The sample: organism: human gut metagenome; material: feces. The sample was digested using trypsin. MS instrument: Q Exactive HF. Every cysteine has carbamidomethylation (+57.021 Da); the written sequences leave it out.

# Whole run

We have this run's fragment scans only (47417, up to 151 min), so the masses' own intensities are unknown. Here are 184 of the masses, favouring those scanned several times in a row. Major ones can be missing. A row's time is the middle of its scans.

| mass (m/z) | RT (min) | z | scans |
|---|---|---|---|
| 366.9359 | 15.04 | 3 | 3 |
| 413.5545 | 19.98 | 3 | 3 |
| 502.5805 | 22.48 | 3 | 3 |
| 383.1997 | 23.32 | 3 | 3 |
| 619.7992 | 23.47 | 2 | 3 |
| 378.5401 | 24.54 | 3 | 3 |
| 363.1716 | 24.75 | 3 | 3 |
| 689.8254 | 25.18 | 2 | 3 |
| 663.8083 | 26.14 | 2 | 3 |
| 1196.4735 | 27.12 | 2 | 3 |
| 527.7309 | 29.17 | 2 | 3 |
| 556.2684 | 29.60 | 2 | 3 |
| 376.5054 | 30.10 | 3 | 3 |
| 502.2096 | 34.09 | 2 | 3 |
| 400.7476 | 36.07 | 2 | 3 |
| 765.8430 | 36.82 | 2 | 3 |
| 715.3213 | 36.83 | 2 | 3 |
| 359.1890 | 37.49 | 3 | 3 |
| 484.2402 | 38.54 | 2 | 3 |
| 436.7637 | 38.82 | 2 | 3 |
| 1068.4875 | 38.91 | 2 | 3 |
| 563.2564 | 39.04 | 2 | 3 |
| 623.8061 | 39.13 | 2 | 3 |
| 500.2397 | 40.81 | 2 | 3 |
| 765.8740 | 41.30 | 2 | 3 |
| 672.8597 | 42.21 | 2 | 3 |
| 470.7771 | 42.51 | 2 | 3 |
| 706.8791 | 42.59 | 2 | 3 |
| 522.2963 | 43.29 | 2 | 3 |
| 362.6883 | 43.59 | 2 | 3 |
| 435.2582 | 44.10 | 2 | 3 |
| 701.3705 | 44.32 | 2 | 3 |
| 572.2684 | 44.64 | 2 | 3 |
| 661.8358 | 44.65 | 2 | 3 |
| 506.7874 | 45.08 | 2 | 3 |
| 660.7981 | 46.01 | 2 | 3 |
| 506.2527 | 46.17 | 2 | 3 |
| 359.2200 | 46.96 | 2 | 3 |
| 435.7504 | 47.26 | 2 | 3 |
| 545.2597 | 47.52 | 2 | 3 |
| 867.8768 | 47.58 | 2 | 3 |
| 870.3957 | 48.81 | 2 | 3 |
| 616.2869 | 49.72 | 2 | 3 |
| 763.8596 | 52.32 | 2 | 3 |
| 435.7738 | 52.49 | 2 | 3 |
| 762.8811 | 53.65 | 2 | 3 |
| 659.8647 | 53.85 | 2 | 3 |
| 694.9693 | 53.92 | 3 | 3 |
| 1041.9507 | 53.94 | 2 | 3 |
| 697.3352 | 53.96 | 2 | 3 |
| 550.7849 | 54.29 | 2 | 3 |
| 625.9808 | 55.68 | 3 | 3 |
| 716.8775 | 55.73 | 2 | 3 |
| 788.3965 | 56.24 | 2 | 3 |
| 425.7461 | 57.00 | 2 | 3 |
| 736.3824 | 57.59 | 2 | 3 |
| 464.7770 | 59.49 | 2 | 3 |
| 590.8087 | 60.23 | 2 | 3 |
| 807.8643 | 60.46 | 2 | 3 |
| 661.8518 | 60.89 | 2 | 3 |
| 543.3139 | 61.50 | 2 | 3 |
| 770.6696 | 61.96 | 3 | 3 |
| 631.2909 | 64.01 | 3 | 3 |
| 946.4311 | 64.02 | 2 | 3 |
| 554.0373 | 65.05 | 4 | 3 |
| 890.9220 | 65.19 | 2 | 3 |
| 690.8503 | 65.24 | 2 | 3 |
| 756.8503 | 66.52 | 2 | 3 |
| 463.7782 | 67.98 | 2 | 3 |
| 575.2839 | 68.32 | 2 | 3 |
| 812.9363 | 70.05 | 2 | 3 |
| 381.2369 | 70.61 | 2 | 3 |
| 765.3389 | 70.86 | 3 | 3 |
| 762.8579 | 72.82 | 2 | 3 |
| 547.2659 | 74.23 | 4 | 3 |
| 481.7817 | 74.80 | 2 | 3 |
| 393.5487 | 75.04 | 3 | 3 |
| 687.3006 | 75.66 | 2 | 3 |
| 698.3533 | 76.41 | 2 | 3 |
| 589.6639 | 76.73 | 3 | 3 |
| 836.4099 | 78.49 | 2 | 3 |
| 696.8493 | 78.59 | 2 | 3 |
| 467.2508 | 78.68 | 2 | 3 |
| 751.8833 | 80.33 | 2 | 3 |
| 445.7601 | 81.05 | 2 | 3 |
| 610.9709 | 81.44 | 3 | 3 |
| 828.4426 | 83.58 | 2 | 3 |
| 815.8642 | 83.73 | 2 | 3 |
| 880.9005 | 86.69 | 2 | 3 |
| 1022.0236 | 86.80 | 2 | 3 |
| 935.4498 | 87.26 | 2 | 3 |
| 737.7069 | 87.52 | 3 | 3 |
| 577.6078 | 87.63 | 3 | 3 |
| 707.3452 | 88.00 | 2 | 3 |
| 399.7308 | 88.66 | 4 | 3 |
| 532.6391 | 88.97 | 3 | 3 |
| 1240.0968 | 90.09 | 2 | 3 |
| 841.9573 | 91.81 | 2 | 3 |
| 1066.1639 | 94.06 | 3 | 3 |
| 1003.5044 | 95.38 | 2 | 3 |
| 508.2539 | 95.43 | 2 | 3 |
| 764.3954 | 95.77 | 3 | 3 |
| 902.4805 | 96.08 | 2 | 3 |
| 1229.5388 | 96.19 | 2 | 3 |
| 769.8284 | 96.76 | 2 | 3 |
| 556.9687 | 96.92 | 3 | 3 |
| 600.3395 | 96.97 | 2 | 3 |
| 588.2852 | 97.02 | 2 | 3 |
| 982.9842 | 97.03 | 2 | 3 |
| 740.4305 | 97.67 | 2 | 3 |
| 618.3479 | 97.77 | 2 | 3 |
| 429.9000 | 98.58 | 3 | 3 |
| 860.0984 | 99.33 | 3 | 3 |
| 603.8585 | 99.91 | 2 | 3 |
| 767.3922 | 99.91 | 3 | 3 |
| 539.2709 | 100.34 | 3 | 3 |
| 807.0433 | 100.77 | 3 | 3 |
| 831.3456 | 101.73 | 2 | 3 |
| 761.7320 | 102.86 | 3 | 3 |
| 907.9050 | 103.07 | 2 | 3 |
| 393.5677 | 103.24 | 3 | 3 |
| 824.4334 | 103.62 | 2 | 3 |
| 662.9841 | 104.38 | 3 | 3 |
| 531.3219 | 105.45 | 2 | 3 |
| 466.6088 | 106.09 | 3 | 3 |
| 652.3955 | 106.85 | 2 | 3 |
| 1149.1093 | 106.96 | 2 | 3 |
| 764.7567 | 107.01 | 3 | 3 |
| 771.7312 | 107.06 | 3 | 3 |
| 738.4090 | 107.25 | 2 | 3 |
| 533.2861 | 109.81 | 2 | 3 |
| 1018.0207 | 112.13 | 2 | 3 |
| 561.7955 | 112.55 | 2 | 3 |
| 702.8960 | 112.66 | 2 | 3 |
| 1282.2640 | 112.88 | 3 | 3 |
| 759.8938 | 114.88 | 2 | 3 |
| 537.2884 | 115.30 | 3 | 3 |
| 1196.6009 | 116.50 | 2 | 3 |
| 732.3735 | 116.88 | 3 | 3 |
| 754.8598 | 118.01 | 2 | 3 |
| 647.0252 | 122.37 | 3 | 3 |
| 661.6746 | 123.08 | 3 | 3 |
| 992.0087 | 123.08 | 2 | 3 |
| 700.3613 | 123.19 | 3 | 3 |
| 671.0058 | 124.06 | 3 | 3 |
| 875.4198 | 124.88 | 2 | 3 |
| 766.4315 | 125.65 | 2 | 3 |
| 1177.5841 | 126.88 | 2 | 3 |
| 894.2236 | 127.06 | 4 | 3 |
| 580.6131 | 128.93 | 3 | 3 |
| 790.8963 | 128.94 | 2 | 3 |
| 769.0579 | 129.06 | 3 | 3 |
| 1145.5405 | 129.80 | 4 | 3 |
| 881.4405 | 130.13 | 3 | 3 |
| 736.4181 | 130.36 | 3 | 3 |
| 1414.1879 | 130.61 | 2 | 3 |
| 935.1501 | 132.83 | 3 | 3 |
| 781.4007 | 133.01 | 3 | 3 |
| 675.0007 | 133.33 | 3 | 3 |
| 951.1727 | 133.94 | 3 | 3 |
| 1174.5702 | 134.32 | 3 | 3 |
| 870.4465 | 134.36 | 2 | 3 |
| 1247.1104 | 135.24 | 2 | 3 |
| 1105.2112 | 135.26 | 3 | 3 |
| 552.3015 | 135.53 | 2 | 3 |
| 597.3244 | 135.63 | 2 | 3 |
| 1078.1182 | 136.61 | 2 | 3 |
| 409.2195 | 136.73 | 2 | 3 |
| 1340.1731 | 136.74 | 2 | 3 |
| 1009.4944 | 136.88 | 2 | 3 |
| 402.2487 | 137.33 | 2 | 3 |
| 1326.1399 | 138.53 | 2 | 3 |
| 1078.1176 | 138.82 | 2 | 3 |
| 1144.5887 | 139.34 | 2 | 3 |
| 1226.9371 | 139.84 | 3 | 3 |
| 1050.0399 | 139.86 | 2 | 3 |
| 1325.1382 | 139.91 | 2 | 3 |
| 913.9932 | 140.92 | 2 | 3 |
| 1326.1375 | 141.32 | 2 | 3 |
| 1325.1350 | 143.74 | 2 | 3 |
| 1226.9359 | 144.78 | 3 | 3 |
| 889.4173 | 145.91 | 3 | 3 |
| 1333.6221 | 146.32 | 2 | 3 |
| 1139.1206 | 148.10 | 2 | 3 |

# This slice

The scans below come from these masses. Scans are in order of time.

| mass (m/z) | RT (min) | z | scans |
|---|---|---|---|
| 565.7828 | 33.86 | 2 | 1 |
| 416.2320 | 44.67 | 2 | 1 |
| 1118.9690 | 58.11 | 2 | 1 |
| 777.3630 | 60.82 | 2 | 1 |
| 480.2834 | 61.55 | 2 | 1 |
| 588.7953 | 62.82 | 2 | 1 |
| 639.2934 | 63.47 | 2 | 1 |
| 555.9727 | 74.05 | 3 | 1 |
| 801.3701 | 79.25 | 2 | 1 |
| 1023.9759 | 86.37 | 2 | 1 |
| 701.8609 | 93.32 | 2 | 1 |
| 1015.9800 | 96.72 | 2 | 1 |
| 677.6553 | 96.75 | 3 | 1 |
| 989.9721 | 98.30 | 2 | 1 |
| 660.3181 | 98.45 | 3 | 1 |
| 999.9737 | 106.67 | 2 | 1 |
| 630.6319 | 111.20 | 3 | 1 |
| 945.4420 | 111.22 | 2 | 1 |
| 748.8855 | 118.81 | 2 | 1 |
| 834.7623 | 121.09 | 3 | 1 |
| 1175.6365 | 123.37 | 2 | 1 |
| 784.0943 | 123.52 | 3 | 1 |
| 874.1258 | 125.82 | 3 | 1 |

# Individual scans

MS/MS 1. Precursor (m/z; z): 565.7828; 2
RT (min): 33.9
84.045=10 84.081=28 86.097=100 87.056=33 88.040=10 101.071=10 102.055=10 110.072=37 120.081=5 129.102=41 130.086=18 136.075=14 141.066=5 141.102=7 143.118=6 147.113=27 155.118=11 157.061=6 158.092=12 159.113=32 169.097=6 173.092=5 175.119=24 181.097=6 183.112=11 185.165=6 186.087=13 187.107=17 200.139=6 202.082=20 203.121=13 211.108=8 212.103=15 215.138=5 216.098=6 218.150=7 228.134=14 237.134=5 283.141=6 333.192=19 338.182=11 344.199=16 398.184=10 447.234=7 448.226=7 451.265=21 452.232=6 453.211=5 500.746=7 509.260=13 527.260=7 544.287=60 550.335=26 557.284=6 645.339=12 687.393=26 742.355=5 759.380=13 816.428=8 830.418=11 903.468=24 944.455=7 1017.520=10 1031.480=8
Peak labels: 544.29 = y4, 129.10 = y1-H2O, 87.06 = immonium N, 159.11 = a2, 84.08 = immonium K-NH3, 147.11 = y1, 333.19 = y2, 130.09 = y1-NH3, 187.11 = b2, 759.38 = y6, 645.34 = y5, 830.42 = y7, 398.18 = internal PNW, 1031.48 = y9, 944.46 = y8, 447.23 = y3, 527.26 = y4-NH3, 169.10 = b2-H2O, 283.14 = b3-H2O, 742.36 = y6-NH3
Assignment: VSNANTPNWK, secure, 99%

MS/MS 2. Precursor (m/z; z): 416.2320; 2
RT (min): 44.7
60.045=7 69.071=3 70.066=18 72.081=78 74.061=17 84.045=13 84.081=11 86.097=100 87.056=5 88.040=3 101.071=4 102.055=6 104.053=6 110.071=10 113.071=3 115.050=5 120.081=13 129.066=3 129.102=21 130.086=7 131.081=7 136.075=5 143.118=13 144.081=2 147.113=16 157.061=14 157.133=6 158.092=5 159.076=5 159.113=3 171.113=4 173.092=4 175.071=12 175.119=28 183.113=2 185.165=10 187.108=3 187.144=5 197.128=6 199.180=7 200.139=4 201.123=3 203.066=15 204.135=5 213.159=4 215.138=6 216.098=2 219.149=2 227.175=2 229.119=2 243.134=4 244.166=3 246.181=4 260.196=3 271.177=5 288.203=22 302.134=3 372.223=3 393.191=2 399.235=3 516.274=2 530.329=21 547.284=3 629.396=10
Peak labels: no ion series assigned
Assignment: not identified

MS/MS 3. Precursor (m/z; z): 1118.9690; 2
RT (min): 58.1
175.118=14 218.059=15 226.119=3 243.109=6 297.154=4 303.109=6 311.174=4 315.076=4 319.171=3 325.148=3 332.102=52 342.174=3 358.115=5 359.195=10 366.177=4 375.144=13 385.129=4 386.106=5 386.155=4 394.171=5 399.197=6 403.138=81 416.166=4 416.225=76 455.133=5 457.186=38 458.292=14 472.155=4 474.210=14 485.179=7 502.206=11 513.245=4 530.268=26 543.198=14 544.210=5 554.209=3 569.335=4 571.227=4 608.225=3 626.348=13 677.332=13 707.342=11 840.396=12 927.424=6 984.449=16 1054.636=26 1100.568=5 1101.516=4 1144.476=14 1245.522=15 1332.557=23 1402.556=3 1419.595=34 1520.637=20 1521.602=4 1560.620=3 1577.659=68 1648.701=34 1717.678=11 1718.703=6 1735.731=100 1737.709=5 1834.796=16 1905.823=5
Peak labels: 1735.73 = y17, 403.14 = b4, 416.23 = y4, 1577.66 = y15, 332.10 = b3, 1648.70 = y16, 1419.60 = y13, 530.27 = y5, 1332.56 = y12, 1520.64 = y14, 984.45 = y9, 1834.80 = y18, 1245.52 = y11, 218.06 = b2, 474.21 = a5, 175.12 = y1, 1144.48 = y10, 677.33 = y6, 375.14 = a4, 840.40 = y7, 502.21 = b5, 485.18 = b5-NH3, 243.11 = internal GNA, 399.20 = y4-NH3, 927.42 = y8, 1718.70 = y17-NH3, 1905.82 = y19, 386.11 = b4-NH3, 513.25 = y5-NH3, 315.08 = b3-NH3, 385.13 = b4-H2O, 571.23 = b6-H2O, 1402.56 = y13-NH3, 342.17 = internal GNAV, 319.17 = y3
Assignment: CGNAVSAGTSSTCGSYFNPGSR, secure, 99%

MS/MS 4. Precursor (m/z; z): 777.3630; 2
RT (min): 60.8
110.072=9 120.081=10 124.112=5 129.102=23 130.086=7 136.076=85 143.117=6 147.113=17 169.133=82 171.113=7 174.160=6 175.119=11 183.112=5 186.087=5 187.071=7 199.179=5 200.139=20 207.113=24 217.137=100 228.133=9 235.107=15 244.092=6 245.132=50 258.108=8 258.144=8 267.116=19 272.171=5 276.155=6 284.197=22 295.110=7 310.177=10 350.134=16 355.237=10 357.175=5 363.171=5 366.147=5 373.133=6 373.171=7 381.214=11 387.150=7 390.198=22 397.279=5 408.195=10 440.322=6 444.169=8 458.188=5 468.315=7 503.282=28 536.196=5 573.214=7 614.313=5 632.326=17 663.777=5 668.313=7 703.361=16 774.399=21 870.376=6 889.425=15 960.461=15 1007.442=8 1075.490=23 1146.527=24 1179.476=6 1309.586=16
Peak labels: 217.14 = a2, 136.08 = immonium Y, 245.13 = b2, 503.28 = y4, 1146.53 = y11, 207.11 = internal YA-CO, 1075.49 = y10, 129.10 = y1-H2O, 390.20 = y3, 774.40 = y7, 200.14 = internal LN-CO, 267.12 = internal MY-CO, 147.11 = y1, 632.33 = y5, 703.36 = y6, 350.13 = internal YAD, 1309.59 = y12, 235.11 = internal YA, 960.46 = y9, 889.43 = y8, 408.20 = b3, 228.13 = internal LN, 258.14 = y2-H2O, 258.11 = internal ADA, 295.11 = internal MY, 187.07 = internal AD, 387.15 = internal DAAE, 373.17 = y3-NH3, 130.09 = y1-NH3, 244.09 = internal NE, 373.13 = internal ADAD, 276.16 = y2, 357.18 = internal ELN, 366.15 = internal MYA, 614.31 = y5-H2O
Assignment: IMYADADAAELNEK, secure, 99%

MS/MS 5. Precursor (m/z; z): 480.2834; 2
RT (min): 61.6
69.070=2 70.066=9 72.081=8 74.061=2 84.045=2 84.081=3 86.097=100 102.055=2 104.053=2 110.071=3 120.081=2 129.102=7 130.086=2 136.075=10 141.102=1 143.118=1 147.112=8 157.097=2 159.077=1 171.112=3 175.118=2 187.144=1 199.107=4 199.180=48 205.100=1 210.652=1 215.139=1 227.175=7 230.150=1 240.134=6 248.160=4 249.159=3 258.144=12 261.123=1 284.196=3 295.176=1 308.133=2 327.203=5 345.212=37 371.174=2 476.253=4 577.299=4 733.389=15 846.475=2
Peak labels: 86.10 = immonium L/I, 199.18 = a2, 345.21 = y3, 733.39 = y7, 258.14 = internal GVT, 70.07 = immonium P, 147.11 = y1, 72.08 = immonium V, 227.18 = b2, 129.10 = y1-H2O, 240.13 = internal GVT-H2O, 327.20 = y3-H2O, 476.25 = y4, 577.30 = y5, 248.16 = y2, 199.11 = internal PT, 171.11 = internal IG, 84.08 = immonium K-NH3, 284.20 = b3, 130.09 = y1-NH3, 104.05 = immonium M, 157.10 = internal GV, 74.06 = immonium T, 846.48 = y8, 143.12 = internal IG-CO, 230.15 = y2-H2O
Assignment: LIGVTMPTK, secure, 99%

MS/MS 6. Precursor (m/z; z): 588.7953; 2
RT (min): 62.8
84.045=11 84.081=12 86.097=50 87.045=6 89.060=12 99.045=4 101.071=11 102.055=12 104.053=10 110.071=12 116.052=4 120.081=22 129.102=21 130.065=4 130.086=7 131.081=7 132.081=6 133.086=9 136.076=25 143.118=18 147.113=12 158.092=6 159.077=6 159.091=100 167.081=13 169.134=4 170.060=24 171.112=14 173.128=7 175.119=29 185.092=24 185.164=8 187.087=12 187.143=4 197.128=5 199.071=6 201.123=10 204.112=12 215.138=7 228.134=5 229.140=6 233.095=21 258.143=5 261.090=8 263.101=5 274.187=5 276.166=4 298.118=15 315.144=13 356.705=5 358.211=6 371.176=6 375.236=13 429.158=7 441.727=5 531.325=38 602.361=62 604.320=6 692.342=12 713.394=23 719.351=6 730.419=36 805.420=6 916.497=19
Peak labels: 159.09 = immonium W, 602.36 = y6, 531.33 = y5, 730.42 = y7, 175.12 = y1, 713.39 = y7-NH3, 233.10 = a2, 916.50 = y8, 375.24 = y3, 315.14 = internal WQ, 102.06 = a1, 84.05 = immonium E-H2O, 101.07 = immonium Q, 201.12 = internal VT, 104.05 = immonium M, 261.09 = b2, 429.16 = b3-H2O, 173.13 = internal VT-CO, 358.21 = y3-NH3, 158.09 = y1-NH3, 274.19 = y2, 356.71 = y7-H2O^2+, 258.14 = internal GVT, 228.13 = internal AGV
Assignment: EMWQAGVTVR, secure, 99%

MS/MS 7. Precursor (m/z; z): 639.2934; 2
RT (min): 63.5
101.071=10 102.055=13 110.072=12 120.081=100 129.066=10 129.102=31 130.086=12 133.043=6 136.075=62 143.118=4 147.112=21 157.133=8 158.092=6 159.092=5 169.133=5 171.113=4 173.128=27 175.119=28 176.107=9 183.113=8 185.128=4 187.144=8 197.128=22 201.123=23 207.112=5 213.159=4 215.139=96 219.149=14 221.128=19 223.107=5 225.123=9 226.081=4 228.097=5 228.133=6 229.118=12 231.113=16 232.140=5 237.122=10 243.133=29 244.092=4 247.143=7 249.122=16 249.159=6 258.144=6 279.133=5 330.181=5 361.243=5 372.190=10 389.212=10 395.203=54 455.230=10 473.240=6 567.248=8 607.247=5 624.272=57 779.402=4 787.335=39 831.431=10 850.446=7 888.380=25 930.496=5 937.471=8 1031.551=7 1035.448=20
Peak labels: 120.08 = immonium F, 215.14 = a2, 136.08 = immonium Y, 624.27 = y6, 395.20 = y3, 787.34 = y7, 243.13 = b2, 175.12 = y1, 888.38 = y8, 1035.45 = y9, 221.13 = internal FT-CO, 231.11 = internal FT-H2O, 249.12 = internal FT, 102.06 = a1, 372.19 = b3-H2O, 225.12 = b2-H2O, 567.25 = y5, 473.24 = b4-H2O, 158.09 = y1-NH3, 232.14 = y2, 607.25 = y6-NH3
Assignment: EIFTYGGDYGR, secure, 99%

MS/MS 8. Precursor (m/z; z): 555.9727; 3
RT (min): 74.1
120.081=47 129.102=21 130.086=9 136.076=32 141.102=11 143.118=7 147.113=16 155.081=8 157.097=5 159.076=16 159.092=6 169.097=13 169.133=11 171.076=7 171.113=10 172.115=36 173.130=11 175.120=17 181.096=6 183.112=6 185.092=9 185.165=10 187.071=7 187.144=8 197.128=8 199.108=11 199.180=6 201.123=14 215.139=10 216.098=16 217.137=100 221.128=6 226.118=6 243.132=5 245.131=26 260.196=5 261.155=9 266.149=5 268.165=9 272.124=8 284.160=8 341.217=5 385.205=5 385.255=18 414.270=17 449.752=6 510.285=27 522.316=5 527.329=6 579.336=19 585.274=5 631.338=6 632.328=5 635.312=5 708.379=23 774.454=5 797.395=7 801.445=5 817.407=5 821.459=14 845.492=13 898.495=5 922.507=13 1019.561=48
Peak labels: 217.14 = a2, 1019.56 = y9, 510.29 = y9^2+, 245.13 = b2, 708.38 = y6, 579.34 = y5, 385.26 = y3, 175.12 = y1, 821.46 = y7, 922.51 = y8, 522.32 = y4, 632.33 = b12-H2O^2+, 635.31 = internal PTIEGH
Assignment: MILSTTPTIEGHPIR, secure, 99%

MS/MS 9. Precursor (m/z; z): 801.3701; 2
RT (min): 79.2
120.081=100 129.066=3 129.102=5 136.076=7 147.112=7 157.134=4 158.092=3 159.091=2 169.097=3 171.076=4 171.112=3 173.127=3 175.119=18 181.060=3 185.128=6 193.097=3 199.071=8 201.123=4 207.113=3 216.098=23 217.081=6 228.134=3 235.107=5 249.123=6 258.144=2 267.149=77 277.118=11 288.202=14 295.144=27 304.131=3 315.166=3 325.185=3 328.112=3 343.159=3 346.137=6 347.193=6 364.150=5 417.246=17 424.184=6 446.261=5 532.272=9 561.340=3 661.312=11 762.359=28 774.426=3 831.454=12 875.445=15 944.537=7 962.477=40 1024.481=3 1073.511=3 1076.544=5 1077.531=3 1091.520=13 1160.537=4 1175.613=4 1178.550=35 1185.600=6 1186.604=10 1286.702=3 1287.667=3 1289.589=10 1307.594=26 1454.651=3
Peak labels: 120.08 = immonium F, 267.15 = a2, 962.48 = y8, 1178.55 = y10, 762.36 = y6, 295.14 = b2, 1307.59 = y11, 175.12 = y1, 417.25 = y3, 875.45 = y7, 288.20 = y2, 1091.52 = y9, 277.12 = internal FE, 661.31 = y5, 1289.59 = y11-H2O, 532.27 = y4, 199.07 = internal ES-H2O, 217.08 = internal ES, 249.12 = internal FE-CO, 424.18 = b3, 346.14 = internal FES-H2O, 364.15 = internal FES, 1160.54 = y10-H2O, 201.12 = internal SL, 1073.51 = y9-H2O, 173.13 = internal SL-CO, 1454.65 = y12, 158.09 = y1-NH3
Assignment: FFESESLTEDELR, secure, 99%

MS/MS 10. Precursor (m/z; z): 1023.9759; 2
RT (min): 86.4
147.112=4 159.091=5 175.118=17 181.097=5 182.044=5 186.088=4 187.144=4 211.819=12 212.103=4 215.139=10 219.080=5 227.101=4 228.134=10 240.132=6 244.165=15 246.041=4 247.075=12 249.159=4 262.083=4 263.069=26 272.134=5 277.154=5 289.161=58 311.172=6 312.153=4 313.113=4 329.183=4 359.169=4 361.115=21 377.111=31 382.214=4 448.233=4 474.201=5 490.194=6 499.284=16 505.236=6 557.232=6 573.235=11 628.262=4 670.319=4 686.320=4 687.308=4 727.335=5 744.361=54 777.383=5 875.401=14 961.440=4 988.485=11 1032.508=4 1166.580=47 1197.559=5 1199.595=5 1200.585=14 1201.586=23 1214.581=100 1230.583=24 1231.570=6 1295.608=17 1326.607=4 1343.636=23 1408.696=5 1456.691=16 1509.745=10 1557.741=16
Peak labels: 1214.58 = y11, 289.16 = y2, 744.36 = y7, 377.11 = b3, 263.07 = b2, 175.12 = y1, 1557.74 = y14, 875.40 = y8, 573.24 = b5-H2O, 988.49 = y9, 215.14 = internal LT, 228.13 = internal NL, 240.13 = internal PAA, 505.24 = y4, 311.17 = internal NLT-H2O, 490.19 = b4, 272.13 = y2-NH3, 727.34 = y7-NH3, 1197.56 = y11-NH3, 313.11 = b3-CH4SO, 329.18 = internal NLT, 227.10 = internal EP, 262.08 = internal M[+15.9949]N, 686.32 = b6-H2O, 187.14 = internal LT-CO, 1326.61 = y12-NH3
Assignment: DM[+15.9949]NLTLEPEIMPAATDNR, secure, 99%

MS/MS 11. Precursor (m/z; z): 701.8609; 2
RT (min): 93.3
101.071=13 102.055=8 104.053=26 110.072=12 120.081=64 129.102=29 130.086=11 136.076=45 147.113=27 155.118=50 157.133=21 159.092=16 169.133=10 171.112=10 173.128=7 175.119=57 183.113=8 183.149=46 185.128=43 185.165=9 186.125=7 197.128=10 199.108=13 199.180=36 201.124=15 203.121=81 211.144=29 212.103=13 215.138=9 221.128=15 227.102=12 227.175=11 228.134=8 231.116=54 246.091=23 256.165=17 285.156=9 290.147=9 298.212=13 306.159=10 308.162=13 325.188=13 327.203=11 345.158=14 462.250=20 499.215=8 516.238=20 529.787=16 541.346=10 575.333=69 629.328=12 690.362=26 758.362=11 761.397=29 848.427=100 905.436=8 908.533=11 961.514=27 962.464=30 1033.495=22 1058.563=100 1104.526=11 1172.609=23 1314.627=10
Peak labels: 1058.56 = y10, 848.43 = y8, 203.12 = a2, 575.33 = y5, 175.12 = y1, 231.12 = b2, 183.15 = internal PL-CO, 761.40 = y7, 211.14 = internal PL, 961.51 = y9, 690.36 = y6, 104.05 = immonium M, 1172.61 = y11, 246.09 = internal MN, 462.25 = y4, 529.79 = y10^2+, 201.12 = internal LS, 345.16 = b3, 212.10 = internal NP, 325.19 = internal NPL, 306.16 = y2, 171.11 = internal LG, 183.11 = internal LS-H2O, 173.13 = internal LS-CO
Assignment: VMNPLSADLGVMR, secure, 99%

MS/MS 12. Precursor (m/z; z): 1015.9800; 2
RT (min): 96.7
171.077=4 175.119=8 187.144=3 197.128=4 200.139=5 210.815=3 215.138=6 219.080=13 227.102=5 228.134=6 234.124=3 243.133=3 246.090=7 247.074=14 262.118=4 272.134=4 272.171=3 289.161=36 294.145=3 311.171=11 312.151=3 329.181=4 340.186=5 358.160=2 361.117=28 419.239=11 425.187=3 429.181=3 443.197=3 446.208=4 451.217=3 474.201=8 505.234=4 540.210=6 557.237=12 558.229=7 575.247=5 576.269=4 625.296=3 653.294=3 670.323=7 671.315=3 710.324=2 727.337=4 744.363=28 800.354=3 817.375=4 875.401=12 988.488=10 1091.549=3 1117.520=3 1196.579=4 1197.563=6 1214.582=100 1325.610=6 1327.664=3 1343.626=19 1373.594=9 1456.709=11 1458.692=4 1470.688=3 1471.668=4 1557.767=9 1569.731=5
Against scan 10, the neutral mass is about 15.99 Da lighter. Shared peaks include that scan's y1, y2, y4, y7, y8, y9, y11 and y14. Moved by the same mass: that scan's b2 to 247.07, b3 to 361.12, b4 to 474.20.
Peak labels: 1214.58 = y11, 289.16 = y2, 361.12 = b3, 744.36 = y7, 1343.63 = y12, 247.07 = b2, 219.08 = a2, 875.40 = y8, 557.24 = b5-H2O, 1456.71 = y13, 311.17 = internal NLT-H2O, 988.49 = y9, 1557.77 = y14, 474.20 = b4, 175.12 = y1, 670.32 = b6-H2O, 246.09 = internal MN, 215.14 = internal LT, 1197.56 = y11-NH3, 228.13 = internal NL, 1325.61 = y12-H2O, 575.25 = b5, 227.10 = internal EP, 340.19 = internal LEP, 200.14 = internal NL-CO, 272.13 = y2-NH3, 727.34 = y7-NH3, 505.23 = y4, 576.27 = y5, 197.13 = internal LT-H2O, 817.38 = b7, 1196.58 = y11-H2O, 329.18 = internal NLT, 446.21 = a4, 187.14 = internal LT-CO, 243.13 = internal LE, 800.35 = b7-NH3, 1117.52 = y10
Assignment: DMNLTLEPEIMPAATDNR, secure, 99%

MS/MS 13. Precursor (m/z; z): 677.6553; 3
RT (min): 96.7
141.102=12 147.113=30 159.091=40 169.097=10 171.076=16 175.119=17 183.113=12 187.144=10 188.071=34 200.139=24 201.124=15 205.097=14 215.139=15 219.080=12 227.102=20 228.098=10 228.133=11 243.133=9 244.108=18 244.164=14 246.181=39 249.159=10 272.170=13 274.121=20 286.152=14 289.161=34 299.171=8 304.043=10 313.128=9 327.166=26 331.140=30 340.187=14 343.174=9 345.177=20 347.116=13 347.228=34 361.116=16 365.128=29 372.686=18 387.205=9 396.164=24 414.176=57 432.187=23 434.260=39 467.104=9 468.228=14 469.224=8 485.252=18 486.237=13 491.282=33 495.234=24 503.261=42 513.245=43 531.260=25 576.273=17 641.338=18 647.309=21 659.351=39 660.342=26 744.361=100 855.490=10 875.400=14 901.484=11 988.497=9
The same neutral mass as scan 12, at another charge and at about the same time. Shared peaks include that scan's b3, y1, y2, y5, y7, y8 and y9.
Peak labels: 744.36 = y7, 289.16 = y2, 647.31 = y6, 372.69 = y7^2+, 175.12 = y1, 576.27 = y5, 361.12 = b3, 875.40 = y8, 486.24 = y9-NH3^2+, 219.08 = a2, 988.50 = y9
Assignment: DMNLTLEPEIMPAATDNR, probable, 90%

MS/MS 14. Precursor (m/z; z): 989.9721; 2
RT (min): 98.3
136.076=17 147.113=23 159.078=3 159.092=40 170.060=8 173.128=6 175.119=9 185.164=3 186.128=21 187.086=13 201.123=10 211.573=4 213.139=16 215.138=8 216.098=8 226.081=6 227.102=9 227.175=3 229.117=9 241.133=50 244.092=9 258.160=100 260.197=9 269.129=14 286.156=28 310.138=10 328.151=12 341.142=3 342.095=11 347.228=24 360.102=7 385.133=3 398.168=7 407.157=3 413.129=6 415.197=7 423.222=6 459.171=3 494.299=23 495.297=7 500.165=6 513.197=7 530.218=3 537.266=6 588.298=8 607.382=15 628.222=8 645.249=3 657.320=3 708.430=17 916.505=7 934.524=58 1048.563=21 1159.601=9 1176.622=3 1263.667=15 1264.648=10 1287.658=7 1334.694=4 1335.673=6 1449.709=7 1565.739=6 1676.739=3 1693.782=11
Peak labels: 258.16 = a2, 934.52 = y8, 159.09 = immonium W, 286.16 = b2, 347.23 = y3, 494.30 = y4, 147.11 = y1, 1048.56 = y9, 708.43 = y6, 1263.67 = y11, 607.38 = y5, 328.15 = internal PET, 342.10 = internal EDD-H2O, 1693.78 = y15, 201.12 = internal SI, 310.14 = internal PET-H2O, 229.12 = internal VE, 1159.60 = y10-NH3, 227.10 = internal PE, 260.20 = y2, 215.14 = internal TL, 216.10 = internal SQ, 588.30 = internal PETLF, 415.20 = b3, 916.51 = y8-H2O, 360.10 = internal EDD, 1449.71 = y13, 173.13 = internal SI-CO, 1334.69 = y12, 645.25 = b5, 341.14 = internal NPE, 159.08 = internal AS, 530.22 = b4, 1176.62 = y10, 459.17 = internal VEDD, 1676.74 = y15-NH3
Assignment: WVEDDASQNPETLFSIK, secure, 99%

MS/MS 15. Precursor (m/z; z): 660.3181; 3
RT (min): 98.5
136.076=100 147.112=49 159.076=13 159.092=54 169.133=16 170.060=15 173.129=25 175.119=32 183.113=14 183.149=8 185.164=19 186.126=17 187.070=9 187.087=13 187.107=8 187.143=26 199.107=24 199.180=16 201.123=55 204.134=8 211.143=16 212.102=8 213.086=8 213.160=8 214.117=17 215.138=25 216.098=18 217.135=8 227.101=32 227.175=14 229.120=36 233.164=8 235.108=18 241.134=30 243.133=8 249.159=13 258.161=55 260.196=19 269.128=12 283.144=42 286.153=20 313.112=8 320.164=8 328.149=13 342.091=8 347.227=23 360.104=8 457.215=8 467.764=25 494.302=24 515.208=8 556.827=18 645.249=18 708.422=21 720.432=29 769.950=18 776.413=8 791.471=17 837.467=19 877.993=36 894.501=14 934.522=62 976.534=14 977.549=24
Same neutral mass as scan 14, in a different charge state and at about the same time. The peaks in common include scan 14's b2, b5, y1, y2, y3, y6 and y8.
Peak labels: 934.52 = y8, 258.16 = a2, 159.09 = immonium W, 147.11 = y1, 467.76 = y8^2+, 347.23 = y3, 708.42 = y6, 286.15 = b2, 260.20 = y2, 837.47 = y7, 645.25 = b5, 328.15 = internal PET, 360.10 = internal EDD, 342.09 = internal EDD-H2O
Assignment: WVEDDASQNPETLFSIK, secure, 99%

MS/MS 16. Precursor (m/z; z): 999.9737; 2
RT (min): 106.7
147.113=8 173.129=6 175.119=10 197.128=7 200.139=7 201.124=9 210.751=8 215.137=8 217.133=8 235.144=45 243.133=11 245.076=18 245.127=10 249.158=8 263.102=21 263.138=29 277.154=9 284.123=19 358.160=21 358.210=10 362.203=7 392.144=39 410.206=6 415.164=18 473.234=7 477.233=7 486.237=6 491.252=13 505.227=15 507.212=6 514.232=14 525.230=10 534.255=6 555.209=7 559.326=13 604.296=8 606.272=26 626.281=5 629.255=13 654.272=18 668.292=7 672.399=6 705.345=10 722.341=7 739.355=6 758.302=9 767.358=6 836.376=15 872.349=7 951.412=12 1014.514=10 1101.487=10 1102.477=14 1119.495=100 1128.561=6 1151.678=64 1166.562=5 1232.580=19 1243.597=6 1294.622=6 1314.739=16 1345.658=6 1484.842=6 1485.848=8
Peak labels: 1119.50 = y10, 235.14 = a2, 392.14 = internal FDE, 263.14 = b2, 606.27 = y5, 358.16 = internal DEI, 263.10 = internal FD, 284.12 = internal PAD, 1232.58 = y11, 245.08 = internal DE, 654.27 = b5, 415.16 = internal PADM, 836.38 = y7, 505.23 = internal FDEI, 514.23 = internal PADMV, 1102.48 = y10-NH3, 629.26 = internal PADMVD, 491.25 = y4, 951.41 = y8, 243.13 = internal EI, 705.35 = y6, 1101.49 = y10-H2O, 525.23 = b4, 245.13 = b2-H2O, 215.14 = internal EI-CO, 147.11 = y1, 362.20 = y3, 473.23 = y4-H2O, 1345.66 = y12, 1294.62 = b11, 767.36 = b6, 410.21 = b3, 626.28 = a5
Assignment: YVFDEIIPADMVDENTK, secure, 99%

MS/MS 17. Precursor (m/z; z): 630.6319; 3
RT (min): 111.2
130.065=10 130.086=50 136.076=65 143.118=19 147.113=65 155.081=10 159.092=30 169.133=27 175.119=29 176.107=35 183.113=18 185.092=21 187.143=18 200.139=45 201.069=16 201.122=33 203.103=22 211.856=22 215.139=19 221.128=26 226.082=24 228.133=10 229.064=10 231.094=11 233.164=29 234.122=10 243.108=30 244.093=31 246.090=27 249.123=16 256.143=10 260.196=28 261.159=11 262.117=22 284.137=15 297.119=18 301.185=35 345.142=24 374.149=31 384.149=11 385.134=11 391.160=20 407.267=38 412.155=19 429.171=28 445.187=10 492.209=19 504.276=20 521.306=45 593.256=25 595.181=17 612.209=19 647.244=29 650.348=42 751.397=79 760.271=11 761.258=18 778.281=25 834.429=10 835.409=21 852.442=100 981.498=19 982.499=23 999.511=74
Peak labels: 852.44 = y7, 751.40 = y6, 999.51 = y8, 147.11 = y1, 130.09 = y1-NH3, 521.31 = y4, 650.35 = y5, 407.27 = y3, 244.09 = internal EN, 374.15 = b3, 243.11 = internal NQ, 647.24 = b6, 429.17 = internal NQAD, 260.20 = y2, 246.09 = b2, 221.13 = internal FT-CO, 778.28 = b7, 226.08 = internal EN-H2O, 345.14 = internal TEN, 982.50 = y8-H2O isotope, 203.10 = internal TT, 262.12 = internal NF, 185.09 = internal TT-H2O, 835.41 = y7-NH3, 391.16 = internal ENF, 504.28 = y4-NH3, 981.50 = y8-H2O, 492.21 = internal TENF, 761.26 = b7-NH3, 249.12 = internal FT, 760.27 = b7-H2O, 261.16 = y4^2+, 229.06 = b2-NH3, 234.12 = internal NF-CO, 834.43 = y7-H2O, 445.19 = b4
Assignment: MNQADSMIFTTENFLK, secure, 99%

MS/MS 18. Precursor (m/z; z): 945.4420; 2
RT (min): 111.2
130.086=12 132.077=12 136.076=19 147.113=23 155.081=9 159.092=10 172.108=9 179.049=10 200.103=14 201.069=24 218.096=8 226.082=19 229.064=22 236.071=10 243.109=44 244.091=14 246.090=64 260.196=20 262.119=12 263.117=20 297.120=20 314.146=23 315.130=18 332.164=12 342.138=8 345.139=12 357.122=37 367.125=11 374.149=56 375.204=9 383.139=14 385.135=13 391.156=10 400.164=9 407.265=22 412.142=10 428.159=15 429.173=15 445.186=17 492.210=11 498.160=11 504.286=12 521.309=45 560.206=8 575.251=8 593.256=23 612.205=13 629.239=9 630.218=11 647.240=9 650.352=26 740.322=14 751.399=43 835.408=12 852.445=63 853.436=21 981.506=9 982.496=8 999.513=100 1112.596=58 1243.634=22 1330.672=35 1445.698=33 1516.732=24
Same neutral mass as scan 17, at another charge and at about the same time. The peaks in common include that scan's y1, y2, y3, y4, y5, y6, y7 and y8.
Peak labels: 999.51 = y8, 246.09 = b2, 852.45 = y7, 1112.60 = y9, 374.15 = b3, 521.31 = y4, 243.11 = internal NQ, 751.40 = y6, 357.12 = b3-NH3, 1330.67 = y11, 1445.70 = y12, 650.35 = y5, 1516.73 = y13, 147.11 = y1, 314.15 = internal NQA, 407.27 = y3, 1243.63 = y10, 229.06 = b2-NH3, 260.20 = y2, 226.08 = internal EN-H2O, 315.13 = internal QAD, 445.19 = b4, 429.17 = internal NQAD, 428.16 = b4-NH3, 200.10 = internal QA, 244.09 = internal EN, 130.09 = y1-NH3, 262.12 = internal NF, 345.14 = internal TEN, 504.29 = y4-NH3, 332.16 = internal SMI, 492.21 = internal TENF, 630.22 = b6-NH3, 647.24 = b6, 629.24 = b6-H2O, 375.20 = internal NFL, 981.51 = y8-H2O, 172.11 = internal QA-CO, 218.10 = a2
Assignment: MNQADSMIFTTENFLK, secure, 99%

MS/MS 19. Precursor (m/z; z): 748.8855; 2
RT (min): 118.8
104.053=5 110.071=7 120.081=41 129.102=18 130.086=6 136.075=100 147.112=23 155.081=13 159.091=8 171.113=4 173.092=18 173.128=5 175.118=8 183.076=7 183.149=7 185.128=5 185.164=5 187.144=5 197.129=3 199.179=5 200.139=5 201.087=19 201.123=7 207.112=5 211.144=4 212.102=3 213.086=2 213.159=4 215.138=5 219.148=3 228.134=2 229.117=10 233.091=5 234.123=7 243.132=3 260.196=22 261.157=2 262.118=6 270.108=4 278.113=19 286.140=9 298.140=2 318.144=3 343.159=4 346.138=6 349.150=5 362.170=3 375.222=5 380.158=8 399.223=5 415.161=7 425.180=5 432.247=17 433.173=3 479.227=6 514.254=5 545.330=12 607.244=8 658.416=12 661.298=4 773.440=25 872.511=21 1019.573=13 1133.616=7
Peak labels: 136.08 = immonium Y, 120.08 = immonium F, 773.44 = y7, 147.11 = y1, 260.20 = y2, 872.51 = y8, 278.11 = internal YN, 201.09 = b2, 129.10 = y1-H2O, 173.09 = a2, 432.25 = y4, 1019.57 = y9, 658.42 = y6, 545.33 = y5, 229.12 = internal DL, 286.14 = internal LGD, 607.24 = b5-H2O, 183.08 = b2-H2O, 234.12 = internal NF-CO, 201.12 = internal DL-CO, 1133.62 = y10, 130.09 = y1-NH3, 262.12 = internal NF, 346.14 = b3-H2O, 399.22 = internal DLLG, 425.18 = internal YNF, 349.15 = internal AYN, 375.22 = y3, 171.11 = internal LG, 362.17 = internal FVD
Assignment: EAYNFVDLLGDLK, secure, 99%

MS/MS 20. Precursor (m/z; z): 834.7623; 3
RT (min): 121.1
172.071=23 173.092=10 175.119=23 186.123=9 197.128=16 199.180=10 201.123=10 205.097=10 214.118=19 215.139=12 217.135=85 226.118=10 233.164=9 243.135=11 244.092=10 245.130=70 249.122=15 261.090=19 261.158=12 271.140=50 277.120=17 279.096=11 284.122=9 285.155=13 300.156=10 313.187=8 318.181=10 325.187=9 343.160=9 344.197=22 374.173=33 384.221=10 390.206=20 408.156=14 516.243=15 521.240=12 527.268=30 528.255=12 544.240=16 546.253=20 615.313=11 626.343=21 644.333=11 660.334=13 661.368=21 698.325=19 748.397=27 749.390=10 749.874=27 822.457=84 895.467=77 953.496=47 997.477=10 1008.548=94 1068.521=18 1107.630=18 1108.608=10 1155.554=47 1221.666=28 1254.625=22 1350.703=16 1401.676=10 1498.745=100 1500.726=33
Peak labels: 1498.75 = y13, 217.14 = a2, 822.46 = y7, 245.13 = b2, 271.14 = internal GNV, 1155.55 = y10, 953.50 = y8, 374.17 = b3, 527.27 = y4, 749.87 = y13^2+, 172.07 = internal GN, 175.12 = y1, 1254.63 = y11, 344.20 = internal VPF, 626.34 = y5, 546.25 = internal PFVSD, 390.21 = y3, 214.12 = internal NV, 261.09 = internal ME, 1068.52 = y9, 197.13 = internal VP, 408.16 = internal MEF, 285.16 = internal LGN, 521.24 = b4, 261.16 = internal FL, 1401.68 = y12, 318.18 = internal FLG, 384.22 = internal LGNV, 233.16 = internal FL-CO, 186.12 = internal NV-CO, 313.19 = internal NVV
Assignment: LMEFLGNVVPFVSDMPVVHNTR with an M+1 precursor, secure, 99%

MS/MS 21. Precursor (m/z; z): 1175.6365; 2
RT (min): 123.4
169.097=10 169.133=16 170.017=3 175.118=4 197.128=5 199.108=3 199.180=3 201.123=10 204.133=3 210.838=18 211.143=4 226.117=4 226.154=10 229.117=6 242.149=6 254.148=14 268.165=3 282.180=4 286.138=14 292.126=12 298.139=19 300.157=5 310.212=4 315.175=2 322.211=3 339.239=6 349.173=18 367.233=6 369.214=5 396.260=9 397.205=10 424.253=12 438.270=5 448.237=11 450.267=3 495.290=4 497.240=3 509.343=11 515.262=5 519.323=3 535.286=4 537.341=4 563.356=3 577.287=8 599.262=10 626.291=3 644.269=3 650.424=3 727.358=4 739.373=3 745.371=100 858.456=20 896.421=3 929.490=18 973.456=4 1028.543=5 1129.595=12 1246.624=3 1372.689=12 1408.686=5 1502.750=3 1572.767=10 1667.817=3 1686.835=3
Peak labels: 745.37 = y7, 858.46 = y8, 298.14 = internal PAE, 349.17 = y3, 929.49 = y9, 169.13 = internal PV-CO, 254.15 = internal GPV, 1129.60 = y11, 1372.69 = y13, 424.25 = b5, 448.24 = y4, 509.34 = a6, 599.26 = internal PAEVSD, 201.12 = internal TV, 397.21 = internal PAEV, 1572.77 = y15, 169.10 = internal PA, 396.26 = a5, 577.29 = y5, 229.12 = internal EV, 242.15 = internal LQ, 367.23 = internal LGPV, 197.13 = internal PV, 300.16 = internal AEV, 438.27 = internal PVLQ, 1028.54 = y10, 282.18 = internal ALP, 537.34 = b6, 211.14 = internal LP, 727.36 = y7-H2O, 310.21 = internal PVL, 519.32 = b6-H2O, 268.17 = internal LGP
Assignment: GLGPVLQIAEGWTVALPAEVSDK, secure, 98%

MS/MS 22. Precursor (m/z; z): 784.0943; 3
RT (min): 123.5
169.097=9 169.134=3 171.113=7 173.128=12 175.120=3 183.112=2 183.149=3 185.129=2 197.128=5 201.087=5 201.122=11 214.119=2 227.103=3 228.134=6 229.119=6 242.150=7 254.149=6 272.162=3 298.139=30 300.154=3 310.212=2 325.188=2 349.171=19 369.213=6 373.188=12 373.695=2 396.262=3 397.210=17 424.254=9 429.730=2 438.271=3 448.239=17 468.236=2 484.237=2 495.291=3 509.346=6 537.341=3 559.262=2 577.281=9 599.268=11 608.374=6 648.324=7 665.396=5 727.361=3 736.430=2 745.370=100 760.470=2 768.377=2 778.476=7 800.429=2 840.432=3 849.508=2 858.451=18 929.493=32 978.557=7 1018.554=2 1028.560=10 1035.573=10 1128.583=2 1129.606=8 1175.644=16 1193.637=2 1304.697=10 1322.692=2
Same neutral mass as scan 21, in a different charge state and at about the same time. The peaks in common include scan 21's y3, y4, y5, y7, y8, y9, y10 and y11.
Peak labels: 745.37 = y7, 929.49 = y9, 298.14 = internal PAE, 349.17 = y3, 858.45 = y8, 397.21 = internal PAEV, 448.24 = y4, 173.13 = internal TV-CO, 373.19 = y7^2+, 201.12 = internal TV, 599.27 = internal PAEVSD, 1304.70 = b13-H2O, 1035.57 = b11, 1028.56 = y10, 169.10 = internal PA, 577.28 = y5, 424.25 = b5, 1129.61 = y11, 648.32 = y6, 978.56 = b10, 778.48 = b8, 171.11 = b2, 242.15 = internal LQ, 254.15 = internal GPV, 228.13 = b3, 229.12 = internal EV, 509.35 = a6, 665.40 = b7, 201.09 = internal AE, 197.13 = internal PV, 169.13 = internal PV-CO, 272.16 = internal TVA, 537.34 = b6, 396.26 = a5, 727.36 = y7-H2O, 300.15 = internal AEV, 840.43 = y8-H2O, 438.27 = internal PVLQ, 1322.69 = b13, 185.13 = internal IA, 429.73 = y8^2+, 325.19 = b4, 849.51 = b9, 484.24 = internal PAEVS, 760.47 = b8-H2O, 1018.55 = b11-NH3, 310.21 = internal PVL, 183.11 = internal TV-H2O, 559.26 = y5-H2O
Assignment: GLGPVLQIAEGWTVALPAEVSDK, secure, 99%

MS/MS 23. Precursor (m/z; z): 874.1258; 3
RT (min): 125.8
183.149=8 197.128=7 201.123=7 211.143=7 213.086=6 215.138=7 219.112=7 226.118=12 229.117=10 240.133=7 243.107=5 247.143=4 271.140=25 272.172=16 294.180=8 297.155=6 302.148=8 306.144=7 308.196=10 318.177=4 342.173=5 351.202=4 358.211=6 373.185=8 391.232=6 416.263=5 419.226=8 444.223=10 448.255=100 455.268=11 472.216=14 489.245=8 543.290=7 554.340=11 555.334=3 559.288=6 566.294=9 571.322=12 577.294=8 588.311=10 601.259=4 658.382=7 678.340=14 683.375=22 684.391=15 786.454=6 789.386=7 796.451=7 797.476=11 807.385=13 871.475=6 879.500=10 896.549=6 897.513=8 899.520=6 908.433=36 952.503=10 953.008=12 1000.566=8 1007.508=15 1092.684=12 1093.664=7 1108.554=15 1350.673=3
Peak labels: 448.26 = y4, 908.43 = y8, 271.14 = b3, 683.38 = internal PPLFVE, 1007.51 = y9, 1108.55 = y10, 472.22 = b5-NH3, 678.34 = y6, 807.39 = y7, 953.01 = y17^2+ isotope, 229.12 = internal VE, 588.31 = b6, 308.20 = internal PPL, 952.50 = y17^2+, 489.25 = b5, 183.15 = internal PL-CO, 577.29 = y5, 294.18 = y2, 302.15 = internal PGF, 201.12 = internal TV, 219.11 = internal FA, 197.13 = internal LT-H2O, 211.14 = internal PL, 215.14 = internal LT, 559.29 = y5-H2O, 358.21 = internal PLF, 318.18 = internal VFA, 247.14 = internal VF, 351.20 = y3, 1350.67 = y12
Assignment: GNVFAVEPPLFVELTVTETEPGFK, secure, 99%

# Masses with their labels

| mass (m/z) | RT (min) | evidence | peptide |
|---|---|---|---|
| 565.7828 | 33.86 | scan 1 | VSNANTPNWK |
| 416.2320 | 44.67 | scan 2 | not assigned |
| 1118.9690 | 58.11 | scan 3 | CGNAVSAGTSSTCGSYFNPGSR |
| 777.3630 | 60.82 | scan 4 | IMYADADAAELNEK |
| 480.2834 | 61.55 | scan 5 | LIGVTMPTK |
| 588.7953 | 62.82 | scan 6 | EMWQAGVTVR |
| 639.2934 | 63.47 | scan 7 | EIFTYGGDYGR |
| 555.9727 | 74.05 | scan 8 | MILSTTPTIEGHPIR |
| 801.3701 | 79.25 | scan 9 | FFESESLTEDELR |
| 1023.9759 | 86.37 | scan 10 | DM[+15.9949]NLTLEPEIMPAATDNR |
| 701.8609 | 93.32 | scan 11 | VMNPLSADLGVMR |
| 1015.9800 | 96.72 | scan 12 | DMNLTLEPEIMPAATDNR |
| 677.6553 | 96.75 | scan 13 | DMNLTLEPEIMPAATDNR |
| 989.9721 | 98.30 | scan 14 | WVEDDASQNPETLFSIK |
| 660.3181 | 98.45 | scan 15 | WVEDDASQNPETLFSIK |
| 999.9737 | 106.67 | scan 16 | YVFDEIIPADMVDENTK |
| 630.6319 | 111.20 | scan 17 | MNQADSMIFTTENFLK |
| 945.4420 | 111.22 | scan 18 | MNQADSMIFTTENFLK |
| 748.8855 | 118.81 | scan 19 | EAYNFVDLLGDLK |
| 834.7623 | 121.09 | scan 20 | LMEFLGNVVPFVSDMPVVHNTR with an M+1 precursor |
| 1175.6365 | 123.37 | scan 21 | GLGPVLQIAEGWTVALPAEVSDK |
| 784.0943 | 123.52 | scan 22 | GLGPVLQIAEGWTVALPAEVSDK |
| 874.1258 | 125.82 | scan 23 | GNVFAVEPPLFVELTVTETEPGFK |